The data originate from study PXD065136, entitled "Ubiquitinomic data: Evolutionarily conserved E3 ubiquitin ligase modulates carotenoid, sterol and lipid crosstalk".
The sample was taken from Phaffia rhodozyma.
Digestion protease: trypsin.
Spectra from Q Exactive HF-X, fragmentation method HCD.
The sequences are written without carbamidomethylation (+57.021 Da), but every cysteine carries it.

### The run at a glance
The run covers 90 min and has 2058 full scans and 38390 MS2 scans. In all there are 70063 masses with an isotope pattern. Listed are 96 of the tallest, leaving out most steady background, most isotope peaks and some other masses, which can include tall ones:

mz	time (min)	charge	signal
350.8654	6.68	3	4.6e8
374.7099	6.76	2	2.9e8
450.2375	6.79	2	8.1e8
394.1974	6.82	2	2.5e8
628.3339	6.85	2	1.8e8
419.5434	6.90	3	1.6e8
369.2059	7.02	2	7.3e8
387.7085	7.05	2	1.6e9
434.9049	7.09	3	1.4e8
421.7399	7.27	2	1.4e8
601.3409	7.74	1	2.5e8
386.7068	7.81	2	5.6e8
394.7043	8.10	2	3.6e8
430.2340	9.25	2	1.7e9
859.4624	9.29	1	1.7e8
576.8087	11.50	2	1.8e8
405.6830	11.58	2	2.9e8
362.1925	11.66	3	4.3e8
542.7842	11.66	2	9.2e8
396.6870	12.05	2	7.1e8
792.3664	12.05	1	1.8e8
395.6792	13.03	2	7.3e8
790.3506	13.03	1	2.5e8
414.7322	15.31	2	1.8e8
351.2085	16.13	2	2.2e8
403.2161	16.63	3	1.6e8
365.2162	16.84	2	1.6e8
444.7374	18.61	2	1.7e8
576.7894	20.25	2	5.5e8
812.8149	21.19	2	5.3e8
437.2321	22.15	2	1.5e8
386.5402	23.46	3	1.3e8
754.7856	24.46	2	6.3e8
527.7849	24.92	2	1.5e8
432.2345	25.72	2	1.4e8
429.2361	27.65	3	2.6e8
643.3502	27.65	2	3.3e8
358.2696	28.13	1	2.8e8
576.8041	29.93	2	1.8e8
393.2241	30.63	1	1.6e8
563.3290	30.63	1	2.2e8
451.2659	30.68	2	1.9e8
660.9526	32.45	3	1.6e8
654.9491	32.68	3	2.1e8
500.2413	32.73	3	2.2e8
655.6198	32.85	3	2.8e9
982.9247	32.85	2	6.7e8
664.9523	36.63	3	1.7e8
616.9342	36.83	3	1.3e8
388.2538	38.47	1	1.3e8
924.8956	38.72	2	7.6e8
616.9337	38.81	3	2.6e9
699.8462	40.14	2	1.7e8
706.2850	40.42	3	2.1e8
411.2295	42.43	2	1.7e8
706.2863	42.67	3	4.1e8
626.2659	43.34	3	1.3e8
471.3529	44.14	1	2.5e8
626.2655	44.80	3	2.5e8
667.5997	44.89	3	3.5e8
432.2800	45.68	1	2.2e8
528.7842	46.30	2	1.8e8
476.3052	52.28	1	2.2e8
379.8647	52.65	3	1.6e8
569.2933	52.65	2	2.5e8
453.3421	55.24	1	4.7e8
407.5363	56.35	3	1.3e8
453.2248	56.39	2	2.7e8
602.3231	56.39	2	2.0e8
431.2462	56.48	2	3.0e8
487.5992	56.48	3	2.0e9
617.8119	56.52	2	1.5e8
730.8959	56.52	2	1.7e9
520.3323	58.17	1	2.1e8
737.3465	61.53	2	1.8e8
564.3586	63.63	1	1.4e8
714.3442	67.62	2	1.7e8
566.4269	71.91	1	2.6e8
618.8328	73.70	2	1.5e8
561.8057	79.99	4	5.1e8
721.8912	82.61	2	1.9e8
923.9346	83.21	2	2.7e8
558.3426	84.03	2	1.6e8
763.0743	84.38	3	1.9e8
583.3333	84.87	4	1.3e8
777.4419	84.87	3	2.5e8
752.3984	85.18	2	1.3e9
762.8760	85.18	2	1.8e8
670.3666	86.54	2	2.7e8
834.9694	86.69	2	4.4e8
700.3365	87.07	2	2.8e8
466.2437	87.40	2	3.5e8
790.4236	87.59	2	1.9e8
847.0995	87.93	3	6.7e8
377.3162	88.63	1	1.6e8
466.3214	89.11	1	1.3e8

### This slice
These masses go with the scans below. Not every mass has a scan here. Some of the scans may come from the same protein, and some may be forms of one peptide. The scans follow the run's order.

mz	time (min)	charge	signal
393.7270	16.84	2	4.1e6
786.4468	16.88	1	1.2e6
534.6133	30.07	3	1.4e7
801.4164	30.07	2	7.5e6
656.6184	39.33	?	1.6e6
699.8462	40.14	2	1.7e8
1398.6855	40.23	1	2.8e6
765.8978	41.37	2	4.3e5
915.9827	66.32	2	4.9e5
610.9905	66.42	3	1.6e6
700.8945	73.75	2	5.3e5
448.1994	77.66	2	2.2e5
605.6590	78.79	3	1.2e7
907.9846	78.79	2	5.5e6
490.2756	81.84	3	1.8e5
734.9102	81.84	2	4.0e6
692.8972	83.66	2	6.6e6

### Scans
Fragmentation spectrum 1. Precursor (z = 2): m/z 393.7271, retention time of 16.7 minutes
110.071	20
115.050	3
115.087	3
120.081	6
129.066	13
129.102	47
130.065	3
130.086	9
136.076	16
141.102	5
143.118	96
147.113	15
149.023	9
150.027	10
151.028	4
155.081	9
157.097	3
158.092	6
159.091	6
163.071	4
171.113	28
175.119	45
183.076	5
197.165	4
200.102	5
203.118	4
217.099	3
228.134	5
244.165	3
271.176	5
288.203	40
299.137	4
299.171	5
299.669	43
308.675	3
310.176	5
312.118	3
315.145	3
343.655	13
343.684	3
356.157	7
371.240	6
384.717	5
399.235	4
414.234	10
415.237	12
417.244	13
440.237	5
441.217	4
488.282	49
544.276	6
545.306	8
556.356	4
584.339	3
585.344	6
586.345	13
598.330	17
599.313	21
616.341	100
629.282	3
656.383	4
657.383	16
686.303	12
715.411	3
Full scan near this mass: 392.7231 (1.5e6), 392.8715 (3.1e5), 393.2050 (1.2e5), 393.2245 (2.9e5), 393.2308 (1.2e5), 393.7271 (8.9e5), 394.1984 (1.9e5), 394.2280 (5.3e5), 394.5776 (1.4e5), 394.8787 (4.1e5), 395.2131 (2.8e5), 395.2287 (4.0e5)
Best candidate: AVQAEIR
ID confidence: confident, 99%
Other possibilities: none found
Protein: pyridoxal 5'-phosphate synthase (glutamine hydrolyzing) (A0A0F7SIU1, Phaffia rhodozyma)
Assigned peaks: a2 at 143.12, y1-NH3 at 158.09, b2 at 171.11, y1 at 175.12, internal-QA at 200.10, internal-VQ at 228.13, a3 at 271.18, y2 at 288.20, b3 at 299.17, y5-H2O++ at 299.67, y5++ at 308.68, precursor-H2O++ at 384.72, y3-H2O at 399.24, y3 at 417.24, y4 at 488.28, y5-H2O at 598.33, y5-NH3 at 599.31, y5 at 616.34, y6 at 715.41

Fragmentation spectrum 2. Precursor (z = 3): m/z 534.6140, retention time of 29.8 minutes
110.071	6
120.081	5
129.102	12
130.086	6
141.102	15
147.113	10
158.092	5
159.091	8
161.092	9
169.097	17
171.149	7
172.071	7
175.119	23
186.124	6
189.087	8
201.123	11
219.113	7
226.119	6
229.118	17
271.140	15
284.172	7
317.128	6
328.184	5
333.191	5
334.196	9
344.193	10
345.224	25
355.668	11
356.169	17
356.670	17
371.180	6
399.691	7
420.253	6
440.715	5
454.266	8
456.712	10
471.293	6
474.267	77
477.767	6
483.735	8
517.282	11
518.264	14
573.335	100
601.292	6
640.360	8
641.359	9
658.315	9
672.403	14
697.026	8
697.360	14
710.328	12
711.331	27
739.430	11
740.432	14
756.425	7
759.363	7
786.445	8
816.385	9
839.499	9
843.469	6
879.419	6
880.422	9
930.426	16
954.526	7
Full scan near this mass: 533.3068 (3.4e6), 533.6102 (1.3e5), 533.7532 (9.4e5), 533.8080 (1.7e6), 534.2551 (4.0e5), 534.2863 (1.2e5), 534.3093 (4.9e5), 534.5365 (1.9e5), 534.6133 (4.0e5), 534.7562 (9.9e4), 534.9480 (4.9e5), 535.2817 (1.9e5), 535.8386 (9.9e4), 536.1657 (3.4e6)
Best candidate: TK[GG]GEAGTGNVVEAVR
ID confidence: confident, 99%
Other possibilities: none found
Protein: pyridoxal 5'-phosphate synthase (glutamine hydrolyzing) (A0A0F7SIU1, Phaffia rhodozyma)
Assigned peaks: y1-NH3 at 158.09, internal-GN at 172.07, y1 at 175.12, internal-VE-CO at 201.12, internal-VE at 229.12, internal-GNV at 271.14, internal-VVE at 328.18, b2 at 344.19, y3 at 345.22, b7-H2O++ at 371.18, b8-H2O++ at 399.69, b9-H2O++ at 456.71, y4 at 474.27, y5 at 573.34, b5 at 601.29, b6 at 658.32, y6 at 672.40, b7 at 759.36, y7 at 786.45, b8 at 816.39, y8 at 843.47, b9 at 930.43

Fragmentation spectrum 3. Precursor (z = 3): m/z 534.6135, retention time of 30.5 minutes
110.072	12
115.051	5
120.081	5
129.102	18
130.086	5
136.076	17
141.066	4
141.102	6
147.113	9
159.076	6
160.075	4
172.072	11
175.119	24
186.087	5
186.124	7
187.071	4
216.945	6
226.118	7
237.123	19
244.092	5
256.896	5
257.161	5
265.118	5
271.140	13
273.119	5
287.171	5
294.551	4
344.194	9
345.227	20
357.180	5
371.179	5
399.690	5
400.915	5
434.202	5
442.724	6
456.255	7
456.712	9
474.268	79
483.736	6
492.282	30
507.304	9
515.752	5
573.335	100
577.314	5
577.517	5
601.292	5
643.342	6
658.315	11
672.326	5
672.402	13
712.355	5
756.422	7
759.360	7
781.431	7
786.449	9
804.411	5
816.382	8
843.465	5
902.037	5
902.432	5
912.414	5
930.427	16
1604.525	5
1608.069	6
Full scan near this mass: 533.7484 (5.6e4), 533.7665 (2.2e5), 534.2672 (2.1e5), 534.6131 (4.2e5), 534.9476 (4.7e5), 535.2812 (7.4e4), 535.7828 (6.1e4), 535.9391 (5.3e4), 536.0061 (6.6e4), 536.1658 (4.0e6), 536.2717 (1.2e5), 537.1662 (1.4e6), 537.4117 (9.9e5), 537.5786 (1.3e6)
Same precursor as scan 2. Shared peaks include scan 2's b9, y1, y3, y4, y5, y6, y7 and y8.
Best candidate: TK[GG]GEAGTGNVVEAVR
ID confidence: confident, 99%
Other possibilities: none found
Protein: pyridoxal 5'-phosphate synthase (glutamine hydrolyzing) (A0A0F7SIU1, Phaffia rhodozyma)
Assigned peaks: internal-GT-H2O at 141.07, internal-GT at 159.08, internal-GN at 172.07, y1 at 175.12, internal-GE at 187.07, y2-NH3 at 257.16, internal-GNV at 271.14, internal-TGN at 273.12, y5++ at 287.17, b2 at 344.19, y3 at 345.23, b7-H2O++ at 371.18, b8-H2O++ at 399.69, y4-H2O at 456.26, b9-H2O++ at 456.71, y4 at 474.27, y5 at 573.34, b5 at 601.29, b6 at 658.32, y6 at 672.40, b7 at 759.36, y7 at 786.45, b8 at 816.38, y8 at 843.47, a9 at 902.43, b9-H2O at 912.41, b9 at 930.43

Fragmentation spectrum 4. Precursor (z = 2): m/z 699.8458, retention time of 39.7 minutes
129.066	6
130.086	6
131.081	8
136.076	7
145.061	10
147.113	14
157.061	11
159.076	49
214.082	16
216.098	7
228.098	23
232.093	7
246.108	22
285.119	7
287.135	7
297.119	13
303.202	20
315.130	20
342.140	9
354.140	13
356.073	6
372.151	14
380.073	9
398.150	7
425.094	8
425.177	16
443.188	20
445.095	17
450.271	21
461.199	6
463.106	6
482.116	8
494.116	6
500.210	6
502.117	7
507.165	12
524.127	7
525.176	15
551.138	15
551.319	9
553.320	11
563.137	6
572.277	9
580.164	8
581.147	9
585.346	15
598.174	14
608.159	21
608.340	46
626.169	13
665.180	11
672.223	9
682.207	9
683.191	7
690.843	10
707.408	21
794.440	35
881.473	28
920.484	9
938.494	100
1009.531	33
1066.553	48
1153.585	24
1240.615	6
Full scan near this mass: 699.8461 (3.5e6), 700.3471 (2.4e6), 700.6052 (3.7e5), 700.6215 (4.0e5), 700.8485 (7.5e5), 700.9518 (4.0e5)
Best candidate: TGSSGAGSSVGTFGVK
ID confidence: confident, 99%
Other possibilities: none found
Protein: pyridoxal 5'-phosphate synthase (glutamine hydrolyzing) (A0A0F7SIU1, Phaffia rhodozyma)
Assigned peaks: internal-GA at 129.07, y1-NH3 at 130.09, a2 at 131.08, internal-GS at 145.06, y1 at 147.11, b2 at 159.08, internal-GSS-H2O at 214.08, internal-SGA at 216.10, b3-H2O at 228.10, internal-GSS at 232.09, b3 at 246.11, y3 at 303.20, b4-H2O at 315.13, b5-H2O at 372.15, b6-H2O at 443.19, y4 at 450.27, b6 at 461.20, b7-H2O at 500.21, y5 at 551.32, y6 at 608.34, precursor-H2O++ at 690.84, y7 at 707.41, y8 at 794.44, y9 at 881.47, y10-H2O at 920.48, y10 at 938.49, y11 at 1009.53, y12 at 1066.55, y13 at 1153.59, y14 at 1240.62

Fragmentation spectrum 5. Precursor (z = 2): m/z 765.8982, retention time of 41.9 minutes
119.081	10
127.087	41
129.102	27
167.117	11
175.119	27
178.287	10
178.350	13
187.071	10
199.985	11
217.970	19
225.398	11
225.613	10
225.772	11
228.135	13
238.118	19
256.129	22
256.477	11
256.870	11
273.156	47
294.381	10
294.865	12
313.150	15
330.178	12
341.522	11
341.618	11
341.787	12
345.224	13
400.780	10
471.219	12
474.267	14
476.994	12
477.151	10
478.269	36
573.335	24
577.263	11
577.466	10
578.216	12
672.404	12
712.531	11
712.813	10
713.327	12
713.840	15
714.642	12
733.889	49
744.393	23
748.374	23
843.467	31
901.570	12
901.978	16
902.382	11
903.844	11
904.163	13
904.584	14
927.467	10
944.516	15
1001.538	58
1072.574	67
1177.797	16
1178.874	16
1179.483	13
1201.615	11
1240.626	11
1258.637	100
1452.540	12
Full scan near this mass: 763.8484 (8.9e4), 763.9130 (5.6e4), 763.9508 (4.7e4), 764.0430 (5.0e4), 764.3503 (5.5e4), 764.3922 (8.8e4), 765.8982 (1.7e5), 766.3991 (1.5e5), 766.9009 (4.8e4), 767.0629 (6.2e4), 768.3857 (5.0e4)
Compared with scan 3, the neutral mass is about 71.04 Da lighter. Shared peaks include scan 3's y1, y3, y4, y5, y6 and y8. Shifted by that mass: that scan's b2 to 273.16.
Best candidate: [Carbamyl]-TKGEAGTGNVVEAVR
ID confidence: likely, 80%
Other possibilities: none found
Protein: pyridoxal 5'-phosphate synthase (glutamine hydrolyzing) (A0A0F7SIU1, Phaffia rhodozyma), if the peptide is right
Assigned peaks: y1 at 175.12, internal-GE at 187.07, b2-NH3 at 256.13, b2 at 273.16, b3-NH3 at 313.15, b3 at 330.18, y3 at 345.22, b10-NH3++ at 471.22, y4 at 474.27, y5 at 573.34, y6 at 672.40, y8 at 843.47, y9 at 944.52, y10 at 1001.54, y11 at 1072.57, y12 at 1201.62, y13-H2O at 1240.63, y13 at 1258.64

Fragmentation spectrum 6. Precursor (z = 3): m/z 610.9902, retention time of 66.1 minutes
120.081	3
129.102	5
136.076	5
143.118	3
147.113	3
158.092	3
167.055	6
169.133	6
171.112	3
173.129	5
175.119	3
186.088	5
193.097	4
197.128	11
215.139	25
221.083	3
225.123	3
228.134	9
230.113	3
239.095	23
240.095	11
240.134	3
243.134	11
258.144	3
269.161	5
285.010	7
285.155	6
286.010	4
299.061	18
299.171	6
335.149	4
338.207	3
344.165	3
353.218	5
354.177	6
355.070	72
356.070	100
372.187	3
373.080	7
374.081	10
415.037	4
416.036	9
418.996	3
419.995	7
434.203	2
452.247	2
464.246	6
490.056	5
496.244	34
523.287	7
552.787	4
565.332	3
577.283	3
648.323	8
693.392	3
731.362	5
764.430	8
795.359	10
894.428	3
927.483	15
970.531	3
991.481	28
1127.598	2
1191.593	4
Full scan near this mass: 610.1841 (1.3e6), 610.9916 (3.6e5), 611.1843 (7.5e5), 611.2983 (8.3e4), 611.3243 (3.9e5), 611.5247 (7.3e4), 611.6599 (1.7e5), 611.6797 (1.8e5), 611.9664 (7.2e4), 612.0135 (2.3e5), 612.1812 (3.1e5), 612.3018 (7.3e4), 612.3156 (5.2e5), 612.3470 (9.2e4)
Best candidate: EIINAVSIPVM[Oxidation]AK[GG]CR
ID confidence: confident, 99%
Other possibilities: none found
Protein: pyridoxal 5'-phosphate synthase (glutamine hydrolyzing) (A0A0F7SIU1, Phaffia rhodozyma)
Assigned peaks: y1-NH3 at 158.09, y1 at 175.12, a2 at 215.14, b2-H2O at 225.12, internal-AVS-H2O at 240.13, b2 at 243.13, internal-AVS at 258.14, internal-NAV at 285.16, internal-INA at 299.17, y2 at 335.15, b3-H2O at 338.21, internal-PVM[Oxidation] at 344.17, internal-NAVS at 372.19, b4-H2O at 452.25, y7-CH4SO++ at 464.25, y7++ at 496.24, b5-H2O at 523.29, y8++ at 552.79, y3 at 577.28, y4 at 648.32, y5-CH4SO at 731.36, y5 at 795.36, y6 at 894.43, y7-CH4SO at 927.48, y7 at 991.48, y9-CH4SO at 1127.60, y9 at 1191.59

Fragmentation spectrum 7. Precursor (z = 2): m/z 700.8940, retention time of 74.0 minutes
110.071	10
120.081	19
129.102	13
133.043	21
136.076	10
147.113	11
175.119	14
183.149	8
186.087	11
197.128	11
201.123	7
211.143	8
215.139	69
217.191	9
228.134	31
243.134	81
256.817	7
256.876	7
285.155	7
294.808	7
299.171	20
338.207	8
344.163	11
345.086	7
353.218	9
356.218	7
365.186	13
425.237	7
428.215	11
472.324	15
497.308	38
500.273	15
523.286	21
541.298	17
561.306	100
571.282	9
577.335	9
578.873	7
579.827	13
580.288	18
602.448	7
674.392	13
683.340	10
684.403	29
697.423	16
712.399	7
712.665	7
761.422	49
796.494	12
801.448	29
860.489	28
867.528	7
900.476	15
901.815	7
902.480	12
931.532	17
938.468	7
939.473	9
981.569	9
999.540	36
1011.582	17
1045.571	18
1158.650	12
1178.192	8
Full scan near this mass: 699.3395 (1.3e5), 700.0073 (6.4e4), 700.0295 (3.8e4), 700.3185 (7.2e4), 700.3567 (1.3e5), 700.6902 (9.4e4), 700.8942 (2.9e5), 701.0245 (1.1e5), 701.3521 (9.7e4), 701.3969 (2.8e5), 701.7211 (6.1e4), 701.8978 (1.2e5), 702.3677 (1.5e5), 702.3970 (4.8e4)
Against scan 6, this peptide measures about 430.18 Da lighter. Recurring here: scan 6's b2. Moved by the same mass: scan 6's y3 to 147.11 (y1 here), y5 to 365.19 (y3 here), y7 to 561.31 (y5 here), y9 to 761.42 (y7 here).
Best candidate: EIINAVSIPVM[Oxidation]AK
ID confidence: confident, 99%
Other possibilities: none found
Protein: pyridoxal 5'-phosphate synthase (glutamine hydrolyzing) (A0A0F7SIU1, Phaffia rhodozyma)
Assigned peaks: y1-H2O at 129.10, y1 at 147.11, internal-IP-CO at 183.15, internal-NA at 186.09, internal-PV at 197.13, y2-NH3 at 201.12, internal-IP at 211.14, a2 at 215.14, internal-IN at 228.13, b2 at 243.13, internal-NAV at 285.16, internal-INA at 299.17, b3-H2O at 338.21, internal-PVM[Oxidation] at 344.16, b3 at 356.22, y3 at 365.19, y5-CH4SO at 497.31, y10++ at 523.29, b5 at 541.30, y5 at 561.31, y11++ at 579.83, y6 at 674.39, y7-CH4SO at 697.42, y7 at 761.42, y8-CH4SO at 796.49, y8 at 860.49, y9-CH4SO at 867.53, y9 at 931.53, y10-CH4SO at 981.57, y10 at 1045.57, y11 at 1158.65

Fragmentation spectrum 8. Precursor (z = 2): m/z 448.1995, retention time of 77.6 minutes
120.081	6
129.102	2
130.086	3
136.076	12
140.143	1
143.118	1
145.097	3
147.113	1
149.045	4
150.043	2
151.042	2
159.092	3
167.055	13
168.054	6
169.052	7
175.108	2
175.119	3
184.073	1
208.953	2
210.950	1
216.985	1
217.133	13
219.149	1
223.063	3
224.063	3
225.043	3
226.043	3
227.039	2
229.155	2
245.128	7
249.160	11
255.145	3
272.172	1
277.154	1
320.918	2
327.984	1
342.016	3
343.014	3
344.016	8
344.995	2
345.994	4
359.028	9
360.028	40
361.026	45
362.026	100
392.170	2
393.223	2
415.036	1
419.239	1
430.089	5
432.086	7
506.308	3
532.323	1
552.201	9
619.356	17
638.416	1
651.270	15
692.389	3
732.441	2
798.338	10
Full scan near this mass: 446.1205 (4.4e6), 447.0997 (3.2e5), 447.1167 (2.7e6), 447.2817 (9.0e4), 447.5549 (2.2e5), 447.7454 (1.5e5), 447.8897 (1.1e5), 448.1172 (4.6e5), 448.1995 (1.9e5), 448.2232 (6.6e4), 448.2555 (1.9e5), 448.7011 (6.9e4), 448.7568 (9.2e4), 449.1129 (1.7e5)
Best candidate: PFVCGCR
ID confidence: likely, 75%
Other possibilities: none found
Protein: pyridoxal 5'-phosphate synthase (glutamine hydrolyzing) (A0A0F7SIU1, Phaffia rhodozyma), if the peptide is right
Assigned peaks: imm(F) at 120.08, y1 at 175.12, a2 at 217.13, b2 at 245.13, y3 at 392.17, y4 at 552.20, y5 at 651.27, y6 at 798.34

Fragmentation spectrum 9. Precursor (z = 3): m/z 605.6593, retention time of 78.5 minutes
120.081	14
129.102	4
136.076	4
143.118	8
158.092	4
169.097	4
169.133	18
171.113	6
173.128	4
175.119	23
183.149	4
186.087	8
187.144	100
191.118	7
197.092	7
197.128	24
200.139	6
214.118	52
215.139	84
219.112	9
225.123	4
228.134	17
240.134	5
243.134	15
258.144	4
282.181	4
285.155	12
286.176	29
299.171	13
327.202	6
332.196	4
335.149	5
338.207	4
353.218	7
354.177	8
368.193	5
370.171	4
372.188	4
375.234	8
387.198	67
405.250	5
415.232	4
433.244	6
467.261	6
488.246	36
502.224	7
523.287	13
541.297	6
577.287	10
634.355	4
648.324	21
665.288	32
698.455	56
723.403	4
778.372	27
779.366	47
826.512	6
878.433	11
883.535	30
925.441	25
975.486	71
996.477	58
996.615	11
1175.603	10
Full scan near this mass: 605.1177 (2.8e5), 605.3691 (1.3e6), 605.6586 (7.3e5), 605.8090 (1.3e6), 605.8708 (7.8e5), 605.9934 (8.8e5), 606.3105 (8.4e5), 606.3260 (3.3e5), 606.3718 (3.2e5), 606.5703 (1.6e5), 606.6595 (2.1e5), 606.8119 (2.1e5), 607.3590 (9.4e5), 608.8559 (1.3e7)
Against scan 6, this peptide measures about 15.99 Da lighter. The peaks in common include scan 6's b2, y1, y2, y3 and y4. Moved by the same mass, divided by the ion's charge: that scan's y5 to 779.37, y6 to 878.43, y7 to 975.49, y7++ to 488.25, y9 to 1175.60.
Best candidate: EIINAVSIPVMAK[GG]CR
ID confidence: confident, 99%
Other possibilities: none found
Protein: pyridoxal 5'-phosphate synthase (glutamine hydrolyzing) (A0A0F7SIU1, Phaffia rhodozyma)
Assigned peaks: y1-NH3 at 158.09, y1 at 175.12, a2 at 215.14, b2-H2O at 225.12, internal-AVS-H2O at 240.13, b2 at 243.13, internal-AVS at 258.14, internal-NAV at 285.16, internal-INA at 299.17, y2 at 335.15, b3-H2O at 338.21, internal-NAVS at 372.19, y7++ at 488.25, b5-H2O at 523.29, b5 at 541.30, y3 at 577.29, y4 at 648.32, y5 at 779.37, y6 at 878.43, y7 at 975.49, y9 at 1175.60
Probable co-eluting peptide: TIAFIYDPDR [z=2] - b3 at 286.18, y3 at 387.20, b4 at 433.24, y4 at 502.22, y5 at 665.29, y6 at 778.37, y7 at 925.44, y8 at 996.48

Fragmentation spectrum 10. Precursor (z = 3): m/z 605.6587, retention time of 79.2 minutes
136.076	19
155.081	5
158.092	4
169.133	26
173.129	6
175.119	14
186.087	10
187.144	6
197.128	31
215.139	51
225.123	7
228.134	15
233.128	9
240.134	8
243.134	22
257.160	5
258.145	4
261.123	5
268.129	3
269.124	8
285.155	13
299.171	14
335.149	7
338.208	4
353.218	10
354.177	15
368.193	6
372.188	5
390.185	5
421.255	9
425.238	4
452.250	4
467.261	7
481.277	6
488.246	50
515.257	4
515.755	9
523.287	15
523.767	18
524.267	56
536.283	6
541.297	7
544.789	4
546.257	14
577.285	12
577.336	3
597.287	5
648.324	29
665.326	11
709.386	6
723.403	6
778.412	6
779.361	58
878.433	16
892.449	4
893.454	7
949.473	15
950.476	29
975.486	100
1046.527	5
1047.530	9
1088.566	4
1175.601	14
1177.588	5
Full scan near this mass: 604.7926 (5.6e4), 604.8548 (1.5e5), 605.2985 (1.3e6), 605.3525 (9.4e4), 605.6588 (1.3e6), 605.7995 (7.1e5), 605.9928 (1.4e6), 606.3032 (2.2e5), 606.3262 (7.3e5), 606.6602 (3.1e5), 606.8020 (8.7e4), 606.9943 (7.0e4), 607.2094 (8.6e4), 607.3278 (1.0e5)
The same precursor as scan 9. Recurring here: that scan's y2, y3, y4, y5, y6, y7, y7++ and y9.
Best candidate: EIINAVSIPVMAK[GG]CR
ID confidence: confident, 99%
Other possibilities: none found
Protein: pyridoxal 5'-phosphate synthase (glutamine hydrolyzing) (A0A0F7SIU1, Phaffia rhodozyma)
Assigned peaks: y1-NH3 at 158.09, internal-PV-CO at 169.13, y1 at 175.12, internal-NA at 186.09, internal-PV at 197.13, a2 at 215.14, b2-H2O at 225.12, internal-IN at 228.13, internal-AVS-H2O at 240.13, b2 at 243.13, internal-AVS at 258.15, internal-NAV at 285.16, internal-INA at 299.17, y2 at 335.15, b3-H2O at 338.21, internal-NAVS at 372.19, y5++ at 390.19, b4-H2O at 452.25, y7++ at 488.25, b5-H2O at 523.29, b5-NH3 at 524.27, b5 at 541.30, y8++ at 544.79, y3 at 577.29, y4 at 648.32, b7-H2O at 709.39, y13-NH3++ at 778.41, y5 at 779.36, y6 at 878.43, y7 at 975.49, y8 at 1088.57, y9 at 1175.60
Probable co-eluting peptide: YPGNLEDFVR [z=2] - b2 at 261.12, y3 at 421.26, y4 at 536.28, y5 at 665.33, y7 at 892.45, y8 at 949.47, y9 at 1046.53

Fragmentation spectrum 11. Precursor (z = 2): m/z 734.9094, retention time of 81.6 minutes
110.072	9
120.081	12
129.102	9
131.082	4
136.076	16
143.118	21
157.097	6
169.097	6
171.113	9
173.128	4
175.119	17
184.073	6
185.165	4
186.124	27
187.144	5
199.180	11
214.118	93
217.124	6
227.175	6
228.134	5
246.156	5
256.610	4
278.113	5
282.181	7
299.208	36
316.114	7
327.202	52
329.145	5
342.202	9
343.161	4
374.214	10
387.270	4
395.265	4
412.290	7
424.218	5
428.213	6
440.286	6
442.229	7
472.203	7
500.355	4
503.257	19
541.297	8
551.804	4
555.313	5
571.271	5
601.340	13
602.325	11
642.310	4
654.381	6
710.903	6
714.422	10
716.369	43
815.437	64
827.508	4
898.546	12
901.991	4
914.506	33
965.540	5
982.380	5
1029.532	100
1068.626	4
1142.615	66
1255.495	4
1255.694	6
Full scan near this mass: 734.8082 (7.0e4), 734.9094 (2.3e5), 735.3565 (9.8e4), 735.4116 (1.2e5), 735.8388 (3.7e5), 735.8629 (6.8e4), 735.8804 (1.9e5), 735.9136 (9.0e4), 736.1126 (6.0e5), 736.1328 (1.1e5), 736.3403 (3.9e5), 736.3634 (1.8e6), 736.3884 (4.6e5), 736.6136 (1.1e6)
Best candidate: GGVIIDVVNVEQAR
ID confidence: confident, 99%
Other possibilities: none found
Protein: pyridoxal 5'-phosphate synthase (glutamine hydrolyzing) (A0A0F7SIU1, Phaffia rhodozyma)
Assigned peaks: internal-GV-CO at 129.10, internal-GV at 157.10, y1 at 175.12, a3 at 186.12, internal-II-CO at 199.18, b3 at 214.12, internal-II at 227.18, y2 at 246.16, a4 at 299.21, b4 at 327.20, internal-EQA at 329.15, internal-IID at 342.20, internal-NVE at 343.16, y3 at 374.21, a5 at 412.29, internal-DVVN at 428.21, b5 at 440.29, internal-VNVE at 442.23, y4 at 503.26, b6 at 555.31, y5 at 602.33, b7 at 654.38, y6 at 716.37, y7 at 815.44, y8 at 914.51, y9 at 1029.53, y10 at 1142.62, y11 at 1255.69

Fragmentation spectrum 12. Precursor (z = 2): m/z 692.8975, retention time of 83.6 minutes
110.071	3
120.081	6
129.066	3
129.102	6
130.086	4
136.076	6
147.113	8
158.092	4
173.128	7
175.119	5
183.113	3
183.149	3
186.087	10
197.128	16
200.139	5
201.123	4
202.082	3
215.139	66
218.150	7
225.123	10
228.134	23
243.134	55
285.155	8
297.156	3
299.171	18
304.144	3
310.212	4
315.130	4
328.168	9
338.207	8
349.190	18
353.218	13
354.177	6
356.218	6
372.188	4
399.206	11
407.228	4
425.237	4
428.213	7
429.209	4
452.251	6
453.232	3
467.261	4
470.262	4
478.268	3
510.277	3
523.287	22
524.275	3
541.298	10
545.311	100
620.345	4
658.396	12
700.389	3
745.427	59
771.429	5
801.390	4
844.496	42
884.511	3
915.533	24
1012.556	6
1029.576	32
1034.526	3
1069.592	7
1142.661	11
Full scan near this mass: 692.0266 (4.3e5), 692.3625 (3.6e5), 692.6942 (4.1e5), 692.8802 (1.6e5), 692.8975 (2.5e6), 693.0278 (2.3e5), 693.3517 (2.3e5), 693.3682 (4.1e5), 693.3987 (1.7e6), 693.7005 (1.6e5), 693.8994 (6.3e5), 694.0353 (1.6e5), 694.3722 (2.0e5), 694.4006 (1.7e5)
Against scan 7, this peptide measures about 15.99 Da lighter. The peaks in common include scan 7's b2, b3, b5 and y1. Shifted by that mass: that scan's y3 to 349.19, y5 to 545.31, y6 to 658.40, y7 to 745.43, y8 to 844.50.
Best candidate: EIINAVSIPVMAK
ID confidence: confident, 99%
Other possibilities: none found
Protein: pyridoxal 5'-phosphate synthase (glutamine hydrolyzing) (A0A0F7SIU1, Phaffia rhodozyma)
Assigned peaks: y1-H2O at 129.10, y1-NH3 at 130.09, y1 at 147.11, internal-NA-CO at 158.09, internal-NA at 186.09, internal-PV at 197.13, y2-H2O at 200.14, y2-NH3 at 201.12, a2 at 215.14, y2 at 218.15, b2-H2O at 225.12, internal-IN at 228.13, b2 at 243.13, internal-NAV at 285.16, internal-INA at 299.17, internal-IPV at 310.21, internal-PVM at 328.17, b3-H2O at 338.21, y3 at 349.19, b3 at 356.22, internal-NAVS at 372.19, internal-PVMA at 399.21, b4-H2O at 452.25, b4-NH3 at 453.23, b4 at 470.26, b5-H2O at 523.29, b5-NH3 at 524.28, b5 at 541.30, y5 at 545.31, y6 at 658.40, y7 at 745.43, y8 at 844.50, y9 at 915.53, y10-NH3 at 1012.56, y10 at 1029.58, y11 at 1142.66

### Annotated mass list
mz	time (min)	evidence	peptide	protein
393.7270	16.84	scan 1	AVQAEIR	pyridoxal 5'-phosphate synthase (glutamine hydrolyzing) (A0A0F7SIU1)
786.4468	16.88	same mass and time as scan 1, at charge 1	AVQAEIR	pyridoxal 5'-phosphate synthase (glutamine hydrolyzing) (A0A0F7SIU1)
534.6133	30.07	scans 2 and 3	TK[GG]GEAGTGNVVEAVR	pyridoxal 5'-phosphate synthase (glutamine hydrolyzing) (A0A0F7SIU1)
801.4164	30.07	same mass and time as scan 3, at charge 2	TK[GG]GEAGTGNVVEAVR	pyridoxal 5'-phosphate synthase (glutamine hydrolyzing) (A0A0F7SIU1)
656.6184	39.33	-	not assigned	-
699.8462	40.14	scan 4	TGSSGAGSSVGTFGVK	pyridoxal 5'-phosphate synthase (glutamine hydrolyzing) (A0A0F7SIU1)
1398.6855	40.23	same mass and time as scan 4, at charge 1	TGSSGAGSSVGTFGVK	pyridoxal 5'-phosphate synthase (glutamine hydrolyzing) (A0A0F7SIU1)
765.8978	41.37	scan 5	[Carbamyl]-TKGEAGTGNVVEAVR (uncertain)	pyridoxal 5'-phosphate synthase (glutamine hydrolyzing) (A0A0F7SIU1), if the peptide is right
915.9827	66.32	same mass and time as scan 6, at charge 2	EIINAVSIPVM[Oxidation]AK[GG]CR	pyridoxal 5'-phosphate synthase (glutamine hydrolyzing) (A0A0F7SIU1)
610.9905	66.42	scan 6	EIINAVSIPVM[Oxidation]AK[GG]CR	pyridoxal 5'-phosphate synthase (glutamine hydrolyzing) (A0A0F7SIU1)
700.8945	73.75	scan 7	EIINAVSIPVM[Oxidation]AK	pyridoxal 5'-phosphate synthase (glutamine hydrolyzing) (A0A0F7SIU1)
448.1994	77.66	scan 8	PFVCGCR (uncertain)	pyridoxal 5'-phosphate synthase (glutamine hydrolyzing) (A0A0F7SIU1), if the peptide is right
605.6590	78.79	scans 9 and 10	EIINAVSIPVMAK[GG]CR	pyridoxal 5'-phosphate synthase (glutamine hydrolyzing) (A0A0F7SIU1)
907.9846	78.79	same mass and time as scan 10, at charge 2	EIINAVSIPVMAK[GG]CR	pyridoxal 5'-phosphate synthase (glutamine hydrolyzing) (A0A0F7SIU1)
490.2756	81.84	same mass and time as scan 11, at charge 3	GGVIIDVVNVEQAR	pyridoxal 5'-phosphate synthase (glutamine hydrolyzing) (A0A0F7SIU1)
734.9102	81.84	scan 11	GGVIIDVVNVEQAR	pyridoxal 5'-phosphate synthase (glutamine hydrolyzing) (A0A0F7SIU1)
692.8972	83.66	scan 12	EIINAVSIPVMAK	pyridoxal 5'-phosphate synthase (glutamine hydrolyzing) (A0A0F7SIU1)

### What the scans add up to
- Scans 1, 2, 3, 4, 6, 7, 9, 10, 11 and 12: 6 peptides of pyridoxal 5'-phosphate synthase (glutamine hydrolyzing) (A0A0F7SIU1, Phaffia rhodozyma). These scans cover residues 27-42, 50-63, 100-114, 179-193 and 197-203 of its 325 residues. Scans 5 and 8 may belong here too.